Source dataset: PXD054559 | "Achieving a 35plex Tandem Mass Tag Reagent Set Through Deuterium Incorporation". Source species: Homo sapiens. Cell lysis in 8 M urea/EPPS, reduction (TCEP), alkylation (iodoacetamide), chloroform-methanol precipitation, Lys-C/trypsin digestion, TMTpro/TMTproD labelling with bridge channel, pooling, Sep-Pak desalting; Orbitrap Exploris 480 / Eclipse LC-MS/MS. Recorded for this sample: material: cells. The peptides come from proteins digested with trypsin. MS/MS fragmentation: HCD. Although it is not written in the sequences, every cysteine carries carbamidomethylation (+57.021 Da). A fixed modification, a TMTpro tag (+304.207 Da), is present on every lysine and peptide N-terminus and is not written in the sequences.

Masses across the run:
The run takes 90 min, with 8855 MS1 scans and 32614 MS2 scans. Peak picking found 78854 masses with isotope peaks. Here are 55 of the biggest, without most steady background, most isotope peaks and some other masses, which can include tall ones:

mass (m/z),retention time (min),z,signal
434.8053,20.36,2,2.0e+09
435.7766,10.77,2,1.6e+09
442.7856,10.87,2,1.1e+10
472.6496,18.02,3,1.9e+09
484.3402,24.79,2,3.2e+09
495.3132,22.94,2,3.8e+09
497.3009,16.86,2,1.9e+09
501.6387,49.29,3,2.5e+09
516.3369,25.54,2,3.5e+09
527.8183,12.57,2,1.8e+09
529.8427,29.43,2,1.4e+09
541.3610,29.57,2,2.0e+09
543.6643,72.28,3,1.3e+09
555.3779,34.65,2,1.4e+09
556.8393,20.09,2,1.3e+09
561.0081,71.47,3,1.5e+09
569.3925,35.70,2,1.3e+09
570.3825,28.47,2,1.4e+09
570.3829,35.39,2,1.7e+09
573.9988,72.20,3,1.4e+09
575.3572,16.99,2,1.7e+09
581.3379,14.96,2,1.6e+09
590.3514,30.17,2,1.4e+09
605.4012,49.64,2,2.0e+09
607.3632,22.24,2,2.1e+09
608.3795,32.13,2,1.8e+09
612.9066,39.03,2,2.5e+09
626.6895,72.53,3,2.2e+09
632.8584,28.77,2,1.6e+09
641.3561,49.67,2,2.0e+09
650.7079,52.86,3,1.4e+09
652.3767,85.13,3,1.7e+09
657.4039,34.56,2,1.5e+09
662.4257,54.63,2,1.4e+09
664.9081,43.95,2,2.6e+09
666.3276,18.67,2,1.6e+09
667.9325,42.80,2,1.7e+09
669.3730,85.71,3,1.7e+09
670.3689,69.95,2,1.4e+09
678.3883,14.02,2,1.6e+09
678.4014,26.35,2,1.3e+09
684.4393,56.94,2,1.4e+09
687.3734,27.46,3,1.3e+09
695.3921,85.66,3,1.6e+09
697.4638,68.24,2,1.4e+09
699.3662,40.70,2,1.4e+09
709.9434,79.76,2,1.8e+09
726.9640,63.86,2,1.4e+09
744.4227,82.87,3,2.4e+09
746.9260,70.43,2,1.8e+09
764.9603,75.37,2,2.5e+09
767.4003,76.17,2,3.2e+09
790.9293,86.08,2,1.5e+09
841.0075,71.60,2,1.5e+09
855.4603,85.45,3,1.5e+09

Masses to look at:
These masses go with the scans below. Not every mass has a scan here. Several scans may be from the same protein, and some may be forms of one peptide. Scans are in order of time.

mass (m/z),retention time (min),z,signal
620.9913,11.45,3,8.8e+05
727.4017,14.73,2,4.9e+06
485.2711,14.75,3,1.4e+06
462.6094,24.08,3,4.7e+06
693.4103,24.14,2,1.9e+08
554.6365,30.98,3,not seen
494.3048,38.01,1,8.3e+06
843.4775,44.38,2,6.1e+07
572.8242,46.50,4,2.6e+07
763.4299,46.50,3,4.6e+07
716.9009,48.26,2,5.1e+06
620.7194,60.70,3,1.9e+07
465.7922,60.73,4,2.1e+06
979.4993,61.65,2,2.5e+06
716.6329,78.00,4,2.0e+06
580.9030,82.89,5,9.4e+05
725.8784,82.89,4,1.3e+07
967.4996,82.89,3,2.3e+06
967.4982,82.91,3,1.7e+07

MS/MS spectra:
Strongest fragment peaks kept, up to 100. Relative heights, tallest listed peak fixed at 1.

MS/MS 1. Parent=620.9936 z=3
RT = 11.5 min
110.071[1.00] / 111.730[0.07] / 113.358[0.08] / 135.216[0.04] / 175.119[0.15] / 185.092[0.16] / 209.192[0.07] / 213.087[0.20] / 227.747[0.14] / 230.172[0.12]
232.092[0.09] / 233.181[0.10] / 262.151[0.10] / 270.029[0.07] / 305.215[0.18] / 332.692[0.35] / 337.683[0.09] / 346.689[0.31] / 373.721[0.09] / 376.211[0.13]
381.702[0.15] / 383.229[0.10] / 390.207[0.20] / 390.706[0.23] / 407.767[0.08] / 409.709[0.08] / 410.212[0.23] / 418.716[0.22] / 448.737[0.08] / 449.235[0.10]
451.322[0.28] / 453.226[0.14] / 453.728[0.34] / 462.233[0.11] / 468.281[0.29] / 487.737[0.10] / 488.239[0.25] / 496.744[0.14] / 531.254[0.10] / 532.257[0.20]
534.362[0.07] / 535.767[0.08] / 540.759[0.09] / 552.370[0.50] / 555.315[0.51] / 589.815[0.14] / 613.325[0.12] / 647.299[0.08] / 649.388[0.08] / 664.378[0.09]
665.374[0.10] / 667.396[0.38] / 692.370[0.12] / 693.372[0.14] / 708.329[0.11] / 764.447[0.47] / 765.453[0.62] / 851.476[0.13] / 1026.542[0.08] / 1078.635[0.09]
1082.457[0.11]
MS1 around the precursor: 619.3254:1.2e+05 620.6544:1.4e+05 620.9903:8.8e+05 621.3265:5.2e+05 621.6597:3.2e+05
Peaks accounted for: 451.322: y1 +K; 552.370: y2 +T; 667.396: y3 +D; 764.447: y4 +P; 851.476: y5 +S; 468.281: b1 +Y; 555.315: b2 +S; 692.370: b3 +H; 346.689: b3 2+; 390.207: b4 2+ +S; 418.716: b5 2+ +G; 462.233: b6 2+ +S; 534.362: y2-H2O; 649.388: y3-H2O; 373.721: y4-H2O 2+; 337.683: b3-H2O 2+; 409.709: b5-H2O 2+; 453.226: b6-H2O 2+; 496.744: b7-H2O 2+; 664.378: a3; 185.092: SP internal; 213.087: PD internal; 232.092: SGS internal; 110.071: imm. H; 305.215: tag ion
Rank 1: YSHSGSSSPDTK
Probability: 99%
Could also be: none close
From: Serine/arginine repetitive matrix protein 2 (SRRM2, Q9UQ35)

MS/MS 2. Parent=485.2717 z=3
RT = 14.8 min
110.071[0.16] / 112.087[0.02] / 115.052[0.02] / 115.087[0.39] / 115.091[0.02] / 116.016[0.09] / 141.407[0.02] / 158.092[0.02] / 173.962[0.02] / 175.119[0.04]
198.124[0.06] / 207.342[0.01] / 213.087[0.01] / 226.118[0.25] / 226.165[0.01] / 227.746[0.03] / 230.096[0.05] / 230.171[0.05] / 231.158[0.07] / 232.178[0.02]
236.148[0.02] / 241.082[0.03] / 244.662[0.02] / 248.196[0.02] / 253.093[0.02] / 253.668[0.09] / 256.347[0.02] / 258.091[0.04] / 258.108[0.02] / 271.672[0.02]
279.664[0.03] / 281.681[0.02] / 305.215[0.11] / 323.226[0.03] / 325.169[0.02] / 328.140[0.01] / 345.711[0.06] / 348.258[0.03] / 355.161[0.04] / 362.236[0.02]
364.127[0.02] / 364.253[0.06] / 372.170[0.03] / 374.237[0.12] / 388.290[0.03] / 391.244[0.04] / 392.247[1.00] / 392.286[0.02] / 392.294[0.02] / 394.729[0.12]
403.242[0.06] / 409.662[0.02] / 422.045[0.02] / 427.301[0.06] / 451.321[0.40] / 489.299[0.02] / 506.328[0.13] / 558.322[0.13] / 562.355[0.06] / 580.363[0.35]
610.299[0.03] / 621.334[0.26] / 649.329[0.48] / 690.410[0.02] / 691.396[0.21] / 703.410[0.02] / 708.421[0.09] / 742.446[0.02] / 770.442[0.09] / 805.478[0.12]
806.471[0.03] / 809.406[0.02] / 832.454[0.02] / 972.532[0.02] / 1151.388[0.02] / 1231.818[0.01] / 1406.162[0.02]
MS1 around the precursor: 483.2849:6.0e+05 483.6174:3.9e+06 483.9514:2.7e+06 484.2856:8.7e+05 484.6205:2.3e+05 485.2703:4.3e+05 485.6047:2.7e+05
Peaks accounted for: 451.321: y1 +K; 226.165: y1 2+; 580.363: y2 +E; 708.421: y3 +Q; 805.478: y4 +P; 403.242: y4 2+; 392.247: b1 +S; 489.299: b2 +P; 649.329: b3 +C; 562.355: y2-H2O; 281.681: y2-H2O 2+; 690.410: y3-H2O; 691.396: y3-NH3; 345.711: y3-H2O 2+; 394.729: y4-NH3 2+; 364.253: a1; 621.334: a3; 198.124: PQ-CO internal; 226.118: PQ internal; 230.096: PC-CO internal; 258.091: PC internal; 258.108: QE internal; 355.161: PQE internal; 305.215: tag ion
Rank 1: SPCPQEK
Probability: 99%
Could also be: none close
From: Serine/arginine repetitive matrix protein 2 (SRRM2, Q9UQ35)

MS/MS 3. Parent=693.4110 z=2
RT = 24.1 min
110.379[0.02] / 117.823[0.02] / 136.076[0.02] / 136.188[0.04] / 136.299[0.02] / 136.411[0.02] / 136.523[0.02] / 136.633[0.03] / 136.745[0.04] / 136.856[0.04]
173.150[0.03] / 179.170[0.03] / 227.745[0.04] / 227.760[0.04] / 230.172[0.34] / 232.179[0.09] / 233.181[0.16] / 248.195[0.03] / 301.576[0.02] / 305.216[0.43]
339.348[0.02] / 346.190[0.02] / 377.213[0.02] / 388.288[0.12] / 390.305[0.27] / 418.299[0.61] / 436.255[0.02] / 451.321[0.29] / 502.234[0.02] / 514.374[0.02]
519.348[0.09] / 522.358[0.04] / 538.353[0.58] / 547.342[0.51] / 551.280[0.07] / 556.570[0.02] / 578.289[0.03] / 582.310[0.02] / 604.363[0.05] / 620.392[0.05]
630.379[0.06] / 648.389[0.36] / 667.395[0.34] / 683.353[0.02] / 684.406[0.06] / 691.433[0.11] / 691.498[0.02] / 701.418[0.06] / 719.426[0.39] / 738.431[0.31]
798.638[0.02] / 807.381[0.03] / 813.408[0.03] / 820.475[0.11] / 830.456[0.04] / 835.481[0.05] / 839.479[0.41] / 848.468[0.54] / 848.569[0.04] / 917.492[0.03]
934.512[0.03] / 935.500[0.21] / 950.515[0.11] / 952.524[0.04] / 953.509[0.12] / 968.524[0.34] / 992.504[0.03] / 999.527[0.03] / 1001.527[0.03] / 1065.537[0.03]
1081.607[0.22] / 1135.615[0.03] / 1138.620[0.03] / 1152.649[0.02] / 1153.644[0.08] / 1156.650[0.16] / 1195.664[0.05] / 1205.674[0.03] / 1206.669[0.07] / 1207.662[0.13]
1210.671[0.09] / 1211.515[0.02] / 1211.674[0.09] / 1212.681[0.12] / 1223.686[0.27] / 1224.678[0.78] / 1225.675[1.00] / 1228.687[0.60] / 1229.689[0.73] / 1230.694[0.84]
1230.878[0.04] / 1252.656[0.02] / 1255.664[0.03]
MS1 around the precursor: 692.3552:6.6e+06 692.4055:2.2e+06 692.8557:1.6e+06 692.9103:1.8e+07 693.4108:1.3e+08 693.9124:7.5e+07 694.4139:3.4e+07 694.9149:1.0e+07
Peaks accounted for: 451.321: y1 +K; 538.353: y2 +S; 667.395: y3 +E; 738.431: y4 +A; 839.479: y5 +T; 968.524: y6 +E; 418.299: b1 +L; 547.342: b2 +E; 648.389: b3 +T; 719.426: b4 +A; 848.468: b5 +E; 935.500: b6 +S; 950.515: y6-H2O; 630.379: b3-H2O; 701.418: b4-H2O; 830.456: b5-H2O; 917.492: b6-H2O; 390.305: a1; 519.348: a2; 620.392: a3; 691.433: a4; 820.475: a5; 684.406: p-H2O 2+; 305.216: tag ion
Rank 1: LETAESK
Probability: 99%
Could also be: none close
From: Serine/arginine repetitive matrix protein 2 (SRRM2, Q9UQ35)

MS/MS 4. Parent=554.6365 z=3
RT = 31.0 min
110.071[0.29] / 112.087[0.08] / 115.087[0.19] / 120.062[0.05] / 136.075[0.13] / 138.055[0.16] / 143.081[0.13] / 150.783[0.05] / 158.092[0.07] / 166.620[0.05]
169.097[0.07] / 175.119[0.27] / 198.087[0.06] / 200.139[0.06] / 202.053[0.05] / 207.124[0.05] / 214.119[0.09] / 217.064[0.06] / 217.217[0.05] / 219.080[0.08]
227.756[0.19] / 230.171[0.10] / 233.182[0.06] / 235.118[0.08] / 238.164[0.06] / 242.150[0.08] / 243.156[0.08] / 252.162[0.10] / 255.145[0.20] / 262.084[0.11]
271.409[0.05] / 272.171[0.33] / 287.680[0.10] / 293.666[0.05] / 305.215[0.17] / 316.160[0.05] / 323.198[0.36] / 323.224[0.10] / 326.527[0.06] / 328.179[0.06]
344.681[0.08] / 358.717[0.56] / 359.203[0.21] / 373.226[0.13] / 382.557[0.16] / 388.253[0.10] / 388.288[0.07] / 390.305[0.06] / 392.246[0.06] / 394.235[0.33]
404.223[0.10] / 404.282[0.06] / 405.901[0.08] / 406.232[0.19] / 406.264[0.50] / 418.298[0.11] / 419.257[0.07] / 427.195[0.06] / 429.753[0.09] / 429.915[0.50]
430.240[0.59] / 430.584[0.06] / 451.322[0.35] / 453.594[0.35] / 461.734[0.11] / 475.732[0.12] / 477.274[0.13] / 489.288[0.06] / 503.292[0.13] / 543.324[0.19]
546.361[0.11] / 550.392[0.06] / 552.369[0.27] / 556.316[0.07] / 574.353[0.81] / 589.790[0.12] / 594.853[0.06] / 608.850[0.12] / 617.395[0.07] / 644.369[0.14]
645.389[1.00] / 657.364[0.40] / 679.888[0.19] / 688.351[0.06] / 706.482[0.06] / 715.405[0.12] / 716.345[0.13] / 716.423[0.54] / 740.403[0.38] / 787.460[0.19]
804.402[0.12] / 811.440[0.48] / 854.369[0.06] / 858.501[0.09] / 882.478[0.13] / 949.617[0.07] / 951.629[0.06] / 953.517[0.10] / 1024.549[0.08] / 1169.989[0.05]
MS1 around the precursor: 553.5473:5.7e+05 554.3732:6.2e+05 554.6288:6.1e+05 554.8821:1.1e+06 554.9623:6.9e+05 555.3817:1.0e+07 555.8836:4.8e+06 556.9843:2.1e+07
Peaks accounted for: 175.119: y1 +R; 272.171: y2 +P; 359.203: y3 +S; 430.240: y4 +A; 543.324: y5 +L; 657.364: y6 +N; 804.402: y7 +M[Oxidation]; 406.264: b1 +T; 574.353: b3 +PA; 645.389: b4 +A; 716.423: b5 +A; 787.460: b6 +A; 858.501: b7 +A; 158.092: y1-NH3; 255.145: y2-NH3; 740.403: y7-CH4SO; 811.440: y8-CH4SO; 882.478: y9-CH4SO; 953.517: y10-CH4SO; 1024.549: y11-CH4SO; 546.361: a3; 617.395: a4; 214.119: AAA internal; 112.087: imm. R-NH3; 305.215: tag ion
Rank 1: TPAAAAAM[Oxidation]NLASPR
Probability: 99%
Could also be: none close
From: Serine/arginine repetitive matrix protein 2 (SRRM2, Q9UQ35)

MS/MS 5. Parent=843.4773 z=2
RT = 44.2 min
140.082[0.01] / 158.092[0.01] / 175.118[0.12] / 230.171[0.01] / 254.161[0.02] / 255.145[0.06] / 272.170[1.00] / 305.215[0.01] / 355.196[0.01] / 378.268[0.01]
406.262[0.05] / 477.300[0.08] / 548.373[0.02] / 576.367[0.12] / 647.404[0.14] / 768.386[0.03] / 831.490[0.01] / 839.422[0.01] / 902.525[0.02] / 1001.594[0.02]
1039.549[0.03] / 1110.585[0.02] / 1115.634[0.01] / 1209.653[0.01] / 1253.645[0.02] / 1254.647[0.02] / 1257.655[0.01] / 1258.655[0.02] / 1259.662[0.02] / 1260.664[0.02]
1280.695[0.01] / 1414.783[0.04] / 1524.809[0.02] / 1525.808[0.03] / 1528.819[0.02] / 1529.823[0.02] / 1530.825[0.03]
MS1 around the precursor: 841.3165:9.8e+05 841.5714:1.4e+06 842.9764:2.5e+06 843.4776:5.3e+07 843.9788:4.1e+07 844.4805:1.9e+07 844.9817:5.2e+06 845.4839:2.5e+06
Peaks accounted for: 175.118: y1 +R; 272.170: y2 +P; 1039.549: y10; 1110.585: y11 +A; 1209.653: y12 +V; 1280.695: y13 +A; 406.262: b1 +T; 477.300: b2 +A; 576.367: b3 +V; 647.404: b4 +A; 831.490: b6 +PS; 902.525: b7 +A; 1001.594: b8 +V; 1115.634: b9 +N; 1414.783: b12 +LAD; 158.092: y1-NH3; 254.161: y2-H2O; 255.145: y2-NH3; 378.268: a1; 548.373: a3; 355.196: VAPS internal; 305.215: tag ion
Rank 1: TAVAPSAVNLADPR
Probability: 99%
Could also be: none close
From: Serine/arginine repetitive matrix protein 2 (SRRM2, Q9UQ35)

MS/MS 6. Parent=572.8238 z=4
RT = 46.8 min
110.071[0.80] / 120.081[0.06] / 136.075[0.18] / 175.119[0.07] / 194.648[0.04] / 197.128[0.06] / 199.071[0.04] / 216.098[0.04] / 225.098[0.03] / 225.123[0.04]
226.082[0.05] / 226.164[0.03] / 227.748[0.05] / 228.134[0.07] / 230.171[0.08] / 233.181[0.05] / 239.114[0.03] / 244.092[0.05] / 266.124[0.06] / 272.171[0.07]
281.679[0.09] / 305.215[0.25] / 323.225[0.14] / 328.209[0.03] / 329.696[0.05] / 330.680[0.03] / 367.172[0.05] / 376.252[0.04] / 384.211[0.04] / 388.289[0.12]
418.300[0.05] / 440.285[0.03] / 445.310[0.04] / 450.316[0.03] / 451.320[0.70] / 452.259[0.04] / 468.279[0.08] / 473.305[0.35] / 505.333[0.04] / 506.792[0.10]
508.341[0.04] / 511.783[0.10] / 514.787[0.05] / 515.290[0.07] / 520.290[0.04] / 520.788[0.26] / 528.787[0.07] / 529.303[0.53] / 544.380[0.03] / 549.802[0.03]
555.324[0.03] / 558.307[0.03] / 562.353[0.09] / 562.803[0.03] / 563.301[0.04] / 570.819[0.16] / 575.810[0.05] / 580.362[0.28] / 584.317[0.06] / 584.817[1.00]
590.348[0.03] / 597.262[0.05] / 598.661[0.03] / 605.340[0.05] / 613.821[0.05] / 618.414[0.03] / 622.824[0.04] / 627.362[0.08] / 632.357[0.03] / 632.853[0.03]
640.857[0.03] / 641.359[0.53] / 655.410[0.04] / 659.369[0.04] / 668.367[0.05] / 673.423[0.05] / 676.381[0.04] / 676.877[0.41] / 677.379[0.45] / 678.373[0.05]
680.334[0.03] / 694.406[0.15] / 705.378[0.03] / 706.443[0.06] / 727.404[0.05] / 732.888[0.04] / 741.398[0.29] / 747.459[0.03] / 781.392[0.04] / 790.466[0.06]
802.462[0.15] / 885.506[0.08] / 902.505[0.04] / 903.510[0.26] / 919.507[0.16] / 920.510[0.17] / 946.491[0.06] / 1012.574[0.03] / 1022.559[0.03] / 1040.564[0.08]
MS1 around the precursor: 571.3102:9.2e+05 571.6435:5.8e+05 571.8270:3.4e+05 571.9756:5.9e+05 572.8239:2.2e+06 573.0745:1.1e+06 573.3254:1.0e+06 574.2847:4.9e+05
Peaks accounted for: 451.320: y1 +K; 226.164: y1 2+; 580.362: y2 +E; 694.406: y3 +N; 473.305: b2 +PA; 673.423: b4 +VT; 802.462: b5 +E; 903.510: b6 +T; 1040.564: b7 +H; 520.788: b7 2+; 584.817: b8 2+ +Q; 641.359: b9 2+ +L; 676.877: b10 2+ +A; 741.398: b11 2+ +E; 562.353: y2-H2O; 281.679: y2-H2O 2+; 677.379: y3-NH3; 790.466: y4-NH3; 919.507: y5-NH3; 655.410: b4-H2O; 885.506: b6-H2O; 1022.559: b7-H2O; 511.783: b7-H2O 2+; 575.810: b8-H2O 2+; 632.357: b9-H2O 2+; 668.367: b10-NH3 2+; 732.888: b11-NH3 2+; 445.310: a2; 544.380: a3; 1012.574: a7; 216.098: NE-CO internal; 226.082: NE-H2O internal; 228.134: LN internal; 239.114: TH internal; 244.092: NE internal; 266.124: HQ internal; 367.172: THQ internal; 110.071: imm. H; 305.215: tag ion; 632.853: b9-H2O 2+ iso1; 920.510: y5-NH3 iso1
Rank 1: PAVTETHQLAELNEK
Probability: 99%
Could also be: none close
From: Serine/arginine repetitive matrix protein 2 (SRRM2, Q9UQ35)

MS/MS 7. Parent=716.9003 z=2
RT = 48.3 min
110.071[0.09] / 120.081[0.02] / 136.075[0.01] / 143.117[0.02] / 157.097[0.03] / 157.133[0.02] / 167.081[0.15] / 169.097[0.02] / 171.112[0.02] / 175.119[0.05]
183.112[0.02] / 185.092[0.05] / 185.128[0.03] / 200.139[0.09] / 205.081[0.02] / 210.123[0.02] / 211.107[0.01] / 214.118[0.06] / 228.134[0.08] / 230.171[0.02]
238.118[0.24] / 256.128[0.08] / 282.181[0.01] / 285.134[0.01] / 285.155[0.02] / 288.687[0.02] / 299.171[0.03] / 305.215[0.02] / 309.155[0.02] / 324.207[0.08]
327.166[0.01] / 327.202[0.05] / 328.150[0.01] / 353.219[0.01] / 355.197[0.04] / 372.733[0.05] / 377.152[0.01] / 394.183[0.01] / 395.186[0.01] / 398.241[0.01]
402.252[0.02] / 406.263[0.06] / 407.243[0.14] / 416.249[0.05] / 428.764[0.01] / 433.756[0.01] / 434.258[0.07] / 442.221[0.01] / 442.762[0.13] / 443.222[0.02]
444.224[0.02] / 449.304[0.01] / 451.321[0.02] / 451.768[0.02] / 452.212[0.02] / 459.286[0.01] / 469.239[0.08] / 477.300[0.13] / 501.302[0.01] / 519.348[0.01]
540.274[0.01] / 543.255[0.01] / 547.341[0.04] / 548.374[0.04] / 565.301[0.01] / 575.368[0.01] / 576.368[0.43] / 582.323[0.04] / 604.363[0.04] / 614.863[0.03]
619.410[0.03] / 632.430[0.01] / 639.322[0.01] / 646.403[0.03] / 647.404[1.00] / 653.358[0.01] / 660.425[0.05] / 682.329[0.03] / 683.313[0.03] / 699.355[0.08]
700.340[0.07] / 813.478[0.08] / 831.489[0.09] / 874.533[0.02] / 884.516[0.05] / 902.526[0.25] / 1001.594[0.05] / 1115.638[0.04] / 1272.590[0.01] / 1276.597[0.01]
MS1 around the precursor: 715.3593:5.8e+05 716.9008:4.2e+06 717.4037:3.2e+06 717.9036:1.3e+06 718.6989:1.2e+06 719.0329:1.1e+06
Compared with scan 5, this peptide measures about 253.15 Da lighter. Recurring here: that scan's b1, b2, b3, b4, b6, b7, b8 and b9.
Peaks accounted for: 205.081: y2 +AD; 406.263: b1 +T; 477.300: b2 +A; 576.368: b3 +V; 647.404: b4 +A; 831.489: b6 +PS; 902.526: b7 +A; 1001.594: b8 +V; 1115.638: b9 +N; 459.286: b2-H2O; 813.478: b6-H2O; 884.516: b7-H2O; 449.304: a2; 548.374: a3; 619.410: a4; 874.533: a7; 143.117: AV-CO internal; 157.097: PS-CO internal; 157.133: LA-CO internal; 167.081: PS-H2O internal; 169.097: AP internal; 171.112: AV internal; 185.092: PS internal; 185.128: LA internal; 200.139: NL-CO internal; 214.118: VN internal; 228.134: NL internal; 238.118: APS-H2O internal; 256.128: APS internal; 285.155: AVN internal; 299.171: NLA internal; 327.166: APSA internal; 327.202: VNL internal; 355.197: VAPS internal; 398.241: AVNL internal; 469.239: PSAVN internal; 582.323: PSAVNL internal; 305.215: tag ion
Rank 1: TAVAPSAVNLAD
Probability: 99%
Could also be: none close
From: Serine/arginine repetitive matrix protein 2 (SRRM2, Q9UQ35)

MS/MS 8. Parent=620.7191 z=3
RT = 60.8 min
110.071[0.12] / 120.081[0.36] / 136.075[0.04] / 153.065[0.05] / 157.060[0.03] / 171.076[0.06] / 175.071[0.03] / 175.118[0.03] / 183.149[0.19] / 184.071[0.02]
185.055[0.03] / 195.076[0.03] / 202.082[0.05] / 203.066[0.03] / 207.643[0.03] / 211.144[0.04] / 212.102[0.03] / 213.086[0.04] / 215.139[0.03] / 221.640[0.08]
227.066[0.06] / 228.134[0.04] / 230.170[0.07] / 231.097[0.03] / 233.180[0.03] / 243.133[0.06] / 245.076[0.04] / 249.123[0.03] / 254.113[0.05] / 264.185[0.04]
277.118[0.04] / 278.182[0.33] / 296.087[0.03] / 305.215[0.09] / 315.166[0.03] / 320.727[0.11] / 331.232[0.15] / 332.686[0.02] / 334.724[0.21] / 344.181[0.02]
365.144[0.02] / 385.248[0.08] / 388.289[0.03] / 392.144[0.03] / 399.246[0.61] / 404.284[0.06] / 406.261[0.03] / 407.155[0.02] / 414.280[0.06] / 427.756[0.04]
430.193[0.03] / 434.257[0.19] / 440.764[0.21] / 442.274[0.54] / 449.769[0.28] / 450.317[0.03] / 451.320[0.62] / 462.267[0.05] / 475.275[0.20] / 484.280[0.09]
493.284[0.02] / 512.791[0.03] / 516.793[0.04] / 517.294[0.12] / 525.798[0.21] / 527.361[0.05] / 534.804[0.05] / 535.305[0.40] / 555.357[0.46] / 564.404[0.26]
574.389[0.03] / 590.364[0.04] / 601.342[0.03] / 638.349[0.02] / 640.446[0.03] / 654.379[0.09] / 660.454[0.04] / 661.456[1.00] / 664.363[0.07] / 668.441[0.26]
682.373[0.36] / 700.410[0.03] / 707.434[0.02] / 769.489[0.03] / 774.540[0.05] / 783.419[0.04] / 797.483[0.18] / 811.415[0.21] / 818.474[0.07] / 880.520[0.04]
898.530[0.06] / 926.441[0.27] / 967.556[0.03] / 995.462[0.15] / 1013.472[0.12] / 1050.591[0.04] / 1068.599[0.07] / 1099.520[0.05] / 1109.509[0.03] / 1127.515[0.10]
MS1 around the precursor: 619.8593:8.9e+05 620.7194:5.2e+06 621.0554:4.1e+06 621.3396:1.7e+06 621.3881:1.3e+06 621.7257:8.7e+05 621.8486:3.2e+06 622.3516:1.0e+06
Peaks accounted for: 451.320: y1 +K; 564.404: y2 +I; 661.456: y3 +P; 331.232: y3 2+; 774.540: y4 +L; 442.274: b1 +H; 221.640: b1 2+; 555.357: b2 +L; 278.182: b2 2+; 668.441: b3 +L; 334.724: b3 2+; 797.483: b4 +E; 399.246: b4 2+; 898.530: b5 +T; 449.769: b5 2+; 493.284: b6 2+ +S; 880.520: b5-H2O; 440.764: b5-H2O 2+; 967.556: b6-H2O; 484.280: b6-H2O 2+; 1068.599: b7-H2O; 534.804: b7-H2O 2+; 414.280: a1; 527.361: a2; 640.446: a3; 769.489: a4; 183.149: LP-CO internal; 211.144: LP internal; 213.086: ET-H2O internal; 215.139: TL internal; 231.097: ET internal; 243.133: LE internal; 344.181: LET internal; 110.071: imm. H; 305.215: tag ion
Rank 1: HLLETSTLPIK
Probability: 99%
Could also be: none close
From: Aftiphilin (AFTPH, Q6ULP2)

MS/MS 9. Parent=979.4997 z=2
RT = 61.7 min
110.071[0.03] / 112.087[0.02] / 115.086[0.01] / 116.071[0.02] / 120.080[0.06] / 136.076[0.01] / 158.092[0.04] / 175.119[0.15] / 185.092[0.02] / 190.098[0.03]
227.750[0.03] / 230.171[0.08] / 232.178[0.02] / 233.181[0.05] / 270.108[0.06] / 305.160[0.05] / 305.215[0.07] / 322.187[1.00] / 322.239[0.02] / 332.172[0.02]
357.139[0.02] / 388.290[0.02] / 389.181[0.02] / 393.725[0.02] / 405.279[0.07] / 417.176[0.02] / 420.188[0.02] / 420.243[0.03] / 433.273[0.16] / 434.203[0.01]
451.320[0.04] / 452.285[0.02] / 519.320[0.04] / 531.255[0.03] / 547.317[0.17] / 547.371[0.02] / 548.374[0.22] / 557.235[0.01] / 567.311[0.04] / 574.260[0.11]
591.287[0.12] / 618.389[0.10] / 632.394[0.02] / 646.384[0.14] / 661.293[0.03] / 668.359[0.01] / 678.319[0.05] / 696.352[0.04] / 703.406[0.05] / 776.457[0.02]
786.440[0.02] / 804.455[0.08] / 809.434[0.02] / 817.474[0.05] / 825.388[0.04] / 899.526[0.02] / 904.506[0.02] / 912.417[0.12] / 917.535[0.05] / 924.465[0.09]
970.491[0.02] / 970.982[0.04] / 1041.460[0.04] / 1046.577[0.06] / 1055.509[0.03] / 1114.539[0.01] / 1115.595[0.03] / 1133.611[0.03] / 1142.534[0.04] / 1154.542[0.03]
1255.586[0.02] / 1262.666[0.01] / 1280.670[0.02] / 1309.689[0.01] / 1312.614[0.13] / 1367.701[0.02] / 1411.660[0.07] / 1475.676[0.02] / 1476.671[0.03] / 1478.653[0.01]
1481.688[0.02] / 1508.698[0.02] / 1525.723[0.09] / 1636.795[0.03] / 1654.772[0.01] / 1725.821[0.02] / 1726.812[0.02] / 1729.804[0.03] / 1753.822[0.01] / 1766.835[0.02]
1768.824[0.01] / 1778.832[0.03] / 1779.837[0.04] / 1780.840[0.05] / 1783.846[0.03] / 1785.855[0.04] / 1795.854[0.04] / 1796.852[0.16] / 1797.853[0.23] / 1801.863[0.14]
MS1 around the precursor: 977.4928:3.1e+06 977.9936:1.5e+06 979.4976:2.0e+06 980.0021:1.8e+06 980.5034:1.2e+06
Peaks accounted for: 175.119: y1 +R; 322.187: y2 +F; 591.287: y5 +PGD; 678.319: y6 +S; 825.388: y7 +F; 912.417: y8 +S; 1041.460: y9 +E; 1154.542: y10 +L; 1255.586: y11 +T; 1312.614: y12 +G; 1525.723: y14 +NV; 433.273: b1 +Q; 547.317: b2 +N; 646.384: b3 +V; 703.406: b4 +G; 804.455: b5 +T; 917.535: b6 +L; 1046.577: b7 +E; 1133.611: b8 +S; 1280.670: b9 +F; 1367.701: b10 +S; 1636.795: b13 +PGD; 158.092: y1-NH3; 305.160: y2-NH3; 420.188: y3-NH3; 574.260: y5-NH3; 661.293: y6-NH3; 1508.698: y14-NH3; 786.440: b5-H2O; 899.526: b6-H2O; 1115.595: b8-H2O; 1262.666: b9-H2O; 1766.835: b14-NH3; 405.279: a1; 519.320: a2; 618.389: a3; 776.457: a5; 970.491: p-H2O 2+; 970.982: p-NH3 2+; 185.092: SP internal; 270.108: PGD internal; 357.139: SPGD internal; 389.181: FSPG internal; 417.176: PGDF internal; 112.087: imm. R-NH3; 120.080: imm. F; 305.215: tag ion
Rank 1: QNVGTLESFSPGDFR
Probability: 99%
Could also be: none close
From: Aftiphilin (AFTPH, Q6ULP2)

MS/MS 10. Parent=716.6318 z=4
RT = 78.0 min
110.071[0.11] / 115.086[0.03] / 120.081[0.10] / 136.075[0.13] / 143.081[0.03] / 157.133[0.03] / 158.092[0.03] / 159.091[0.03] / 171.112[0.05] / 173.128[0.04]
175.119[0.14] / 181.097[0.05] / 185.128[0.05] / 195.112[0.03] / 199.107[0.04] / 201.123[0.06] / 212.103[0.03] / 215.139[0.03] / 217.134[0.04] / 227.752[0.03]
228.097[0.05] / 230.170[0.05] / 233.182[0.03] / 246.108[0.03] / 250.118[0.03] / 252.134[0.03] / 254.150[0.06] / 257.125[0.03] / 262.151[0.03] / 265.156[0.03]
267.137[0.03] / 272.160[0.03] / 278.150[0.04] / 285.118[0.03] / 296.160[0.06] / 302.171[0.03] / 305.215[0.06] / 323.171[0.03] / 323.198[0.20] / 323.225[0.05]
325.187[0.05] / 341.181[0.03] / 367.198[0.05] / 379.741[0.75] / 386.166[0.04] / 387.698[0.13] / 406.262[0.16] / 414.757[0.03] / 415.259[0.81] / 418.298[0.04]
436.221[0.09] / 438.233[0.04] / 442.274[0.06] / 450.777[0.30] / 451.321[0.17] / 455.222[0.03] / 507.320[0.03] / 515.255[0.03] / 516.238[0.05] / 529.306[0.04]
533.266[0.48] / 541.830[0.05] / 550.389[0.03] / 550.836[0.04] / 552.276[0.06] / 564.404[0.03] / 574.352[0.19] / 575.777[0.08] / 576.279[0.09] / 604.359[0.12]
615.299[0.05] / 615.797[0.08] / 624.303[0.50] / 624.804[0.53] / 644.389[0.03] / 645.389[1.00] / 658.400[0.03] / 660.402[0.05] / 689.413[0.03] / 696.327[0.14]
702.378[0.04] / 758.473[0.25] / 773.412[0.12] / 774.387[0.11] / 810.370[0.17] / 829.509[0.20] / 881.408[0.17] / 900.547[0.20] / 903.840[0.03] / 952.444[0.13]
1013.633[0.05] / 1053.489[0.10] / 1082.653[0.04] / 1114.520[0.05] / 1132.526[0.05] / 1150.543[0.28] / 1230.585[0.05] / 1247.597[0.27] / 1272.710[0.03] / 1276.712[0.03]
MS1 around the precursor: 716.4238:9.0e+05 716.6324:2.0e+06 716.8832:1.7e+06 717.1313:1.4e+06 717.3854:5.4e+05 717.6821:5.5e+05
Peaks accounted for: 175.119: y1 +R; 262.151: y2 +S; 533.266: y5 +PSS; 267.137: y5 2+; 696.327: y6 +Y; 810.370: y7 +N; 881.408: y8 +A; 952.444: y9 +A; 1053.489: y10 +T; 1150.543: y11 +P; 575.777: y11 2+; 1247.597: y12 +P; 624.303: y12 2+; 406.262: b1 +T; 574.352: b3 +PA; 645.389: b4 +A; 758.473: b5 +L; 829.509: b6 +A; 900.547: b7 +A; 1013.633: b8 +L; 158.092: y1-NH3; 515.255: y5-H2O; 516.238: y5-NH3; 1132.526: y11-H2O; 1230.585: y12-NH3; 615.299: y12-H2O 2+; 615.797: y12-NH3 2+; 1082.653: b9-H2O; 115.086: AA-CO internal; 143.081: AA internal; 157.133: AL-CO internal; 171.112: TP-CO internal; 173.128: LS-CO internal; 181.097: TP-H2O internal; 185.128: AL internal; 195.112: PP internal; 199.107: TP internal; 201.123: LS internal; 215.139: LT internal; 228.097: TGS-H2O internal; 246.108: TGS internal; 254.150: ALS-H2O internal; 257.125: AAN internal; 272.160: ALS internal; 278.150: TPP-H2O internal; 296.160: TPP internal; 302.171: SLT internal; 341.181: PTAA internal; 367.198: PPTA internal; 438.233: PPTAA internal; 455.222: PTAAN internal; 552.276: PPTAAN internal; 136.075: imm. Y; 305.215: tag ion; 576.279: y11 2+ iso1; 624.804: y12 2+ iso1
Rank 1: TPAALAALSLTGSGTPPTAANYPSSSR
Probability: 99%
Could also be: none close
From: Serine/arginine repetitive matrix protein 2 (SRRM2, Q9UQ35)

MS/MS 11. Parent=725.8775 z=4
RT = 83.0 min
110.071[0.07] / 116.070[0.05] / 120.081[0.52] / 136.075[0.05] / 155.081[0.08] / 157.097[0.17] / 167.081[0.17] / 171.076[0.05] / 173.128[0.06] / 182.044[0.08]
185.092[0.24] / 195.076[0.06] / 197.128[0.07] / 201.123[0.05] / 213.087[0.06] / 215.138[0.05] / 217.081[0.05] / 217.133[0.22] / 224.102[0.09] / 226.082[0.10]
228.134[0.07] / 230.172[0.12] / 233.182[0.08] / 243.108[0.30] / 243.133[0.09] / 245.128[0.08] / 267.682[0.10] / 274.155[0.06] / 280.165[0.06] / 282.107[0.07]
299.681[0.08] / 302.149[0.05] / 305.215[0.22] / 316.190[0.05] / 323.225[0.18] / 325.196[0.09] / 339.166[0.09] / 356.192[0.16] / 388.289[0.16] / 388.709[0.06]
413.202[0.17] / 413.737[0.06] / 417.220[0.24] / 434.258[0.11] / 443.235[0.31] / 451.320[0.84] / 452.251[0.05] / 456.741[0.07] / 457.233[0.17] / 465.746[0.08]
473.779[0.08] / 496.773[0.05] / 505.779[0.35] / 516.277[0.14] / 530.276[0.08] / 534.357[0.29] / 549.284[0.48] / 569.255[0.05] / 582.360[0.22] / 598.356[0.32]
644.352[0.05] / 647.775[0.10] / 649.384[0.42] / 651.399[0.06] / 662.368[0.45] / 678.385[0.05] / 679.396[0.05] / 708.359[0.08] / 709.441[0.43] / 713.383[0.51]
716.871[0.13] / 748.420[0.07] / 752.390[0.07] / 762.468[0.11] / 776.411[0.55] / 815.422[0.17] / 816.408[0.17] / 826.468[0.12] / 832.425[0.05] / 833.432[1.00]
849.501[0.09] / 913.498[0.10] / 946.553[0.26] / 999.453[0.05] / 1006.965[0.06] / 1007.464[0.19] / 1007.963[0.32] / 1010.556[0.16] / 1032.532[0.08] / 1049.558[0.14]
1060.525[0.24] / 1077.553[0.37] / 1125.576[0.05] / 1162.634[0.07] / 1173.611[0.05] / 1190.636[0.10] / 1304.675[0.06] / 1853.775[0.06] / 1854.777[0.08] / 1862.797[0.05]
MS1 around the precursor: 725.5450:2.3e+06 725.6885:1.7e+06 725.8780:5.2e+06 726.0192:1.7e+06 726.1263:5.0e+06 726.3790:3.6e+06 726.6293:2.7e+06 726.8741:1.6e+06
Peaks accounted for: 451.320: y1 +K; 598.356: y2 +M[Oxidation]; 299.681: y2 2+; 713.383: y3 +D; 826.468: y4 +L; 413.737: y4 2+; 913.498: y5 +S; 1010.556: y6 +P; 505.779: y6 2+; 1125.576: y7 +D; 434.258: b1 +E; 549.284: b2 +D; 662.368: b3 +L; 776.411: b4 +N; 833.432: b5 +G; 1077.553: b7 +PF; 1190.636: b8 +L; 1304.675: b9 +N; 534.357: y2-CH4SO; 267.682: y2-CH4SO 2+; 649.384: y3-CH4SO; 762.468: y4-CH4SO; 849.501: y5-CH4SO; 946.553: y6-CH4SO; 473.779: y6-CH4SO 2+; 496.773: y6-H2O 2+; 1162.634: y8-CH4SO; 644.352: b3-H2O; 815.422: b5-H2O; 816.408: b5-NH3; 1060.525: b7-NH3; 1173.611: b8-NH3; 748.420: a4; 1049.558: a7; 155.081: GP internal; 157.097: PS-CO internal; 167.081: PS-H2O internal; 173.128: SL-CO internal; 185.092: PS internal; 201.123: SL internal; 213.087: DP internal; 215.138: LE-CO internal; 217.081: TD internal; 217.133: PF-CO internal; 228.134: LN internal; 243.108: NQ internal; 243.133: LE internal; 245.128: PF internal; 302.149: GPF internal; 356.192: LNQ internal; 413.202: DPSL internal; 120.081: imm. F; 305.215: tag ion
Rank 1: EDLNGPFLNQLETDPSLDM[Oxidation]K
Probability: 99%
Could also be: none close
From: Serine/arginine repetitive matrix protein 2 (SRRM2, Q9UQ35)

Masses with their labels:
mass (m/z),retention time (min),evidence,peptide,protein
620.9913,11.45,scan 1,YSHSGSSSPDTK,SRRM2
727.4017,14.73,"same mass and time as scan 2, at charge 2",SPCPQEK,SRRM2
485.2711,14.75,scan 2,SPCPQEK,SRRM2
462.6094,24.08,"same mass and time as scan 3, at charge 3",LETAESK,SRRM2
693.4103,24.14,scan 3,LETAESK,SRRM2
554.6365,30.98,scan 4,TPAAAAAM[Oxidation]NLASPR,SRRM2
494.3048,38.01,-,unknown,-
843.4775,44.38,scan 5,TAVAPSAVNLADPR,SRRM2
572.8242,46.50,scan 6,PAVTETHQLAELNEK,SRRM2
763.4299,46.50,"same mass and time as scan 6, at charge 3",PAVTETHQLAELNEK,SRRM2
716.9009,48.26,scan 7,TAVAPSAVNLAD,SRRM2
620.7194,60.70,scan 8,HLLETSTLPIK,AFTPH
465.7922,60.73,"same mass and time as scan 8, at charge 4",HLLETSTLPIK,AFTPH
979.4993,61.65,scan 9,QNVGTLESFSPGDFR,AFTPH
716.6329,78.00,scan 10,TPAALAALSLTGSGTPPTAANYPSSSR,SRRM2
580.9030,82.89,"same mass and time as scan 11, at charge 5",EDLNGPFLNQLETDPSLDM[Oxidation]K,SRRM2
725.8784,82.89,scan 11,EDLNGPFLNQLETDPSLDM[Oxidation]K,SRRM2
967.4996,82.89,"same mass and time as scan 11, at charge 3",EDLNGPFLNQLETDPSLDM[Oxidation]K,SRRM2
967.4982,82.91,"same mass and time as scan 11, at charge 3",EDLNGPFLNQLETDPSLDM[Oxidation]K,SRRM2

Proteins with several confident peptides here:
- Scans 1, 2, 3, 4, 5, 6, 7, 10 and 11: 9 peptides of Serine/arginine repetitive matrix protein 2 (SRRM2, Q9UQ35). These scans cover residues 116-130, 967-978, 1014-1020, 1159-1165, 1353-1372, 2261-2288 and 2302-2328 of its 2752 residues.
- Scans 8 and 9: 2 peptides of Aftiphilin (AFTPH, Q6ULP2). These scans cover residues 142-156 and 677-687 of its 936 residues.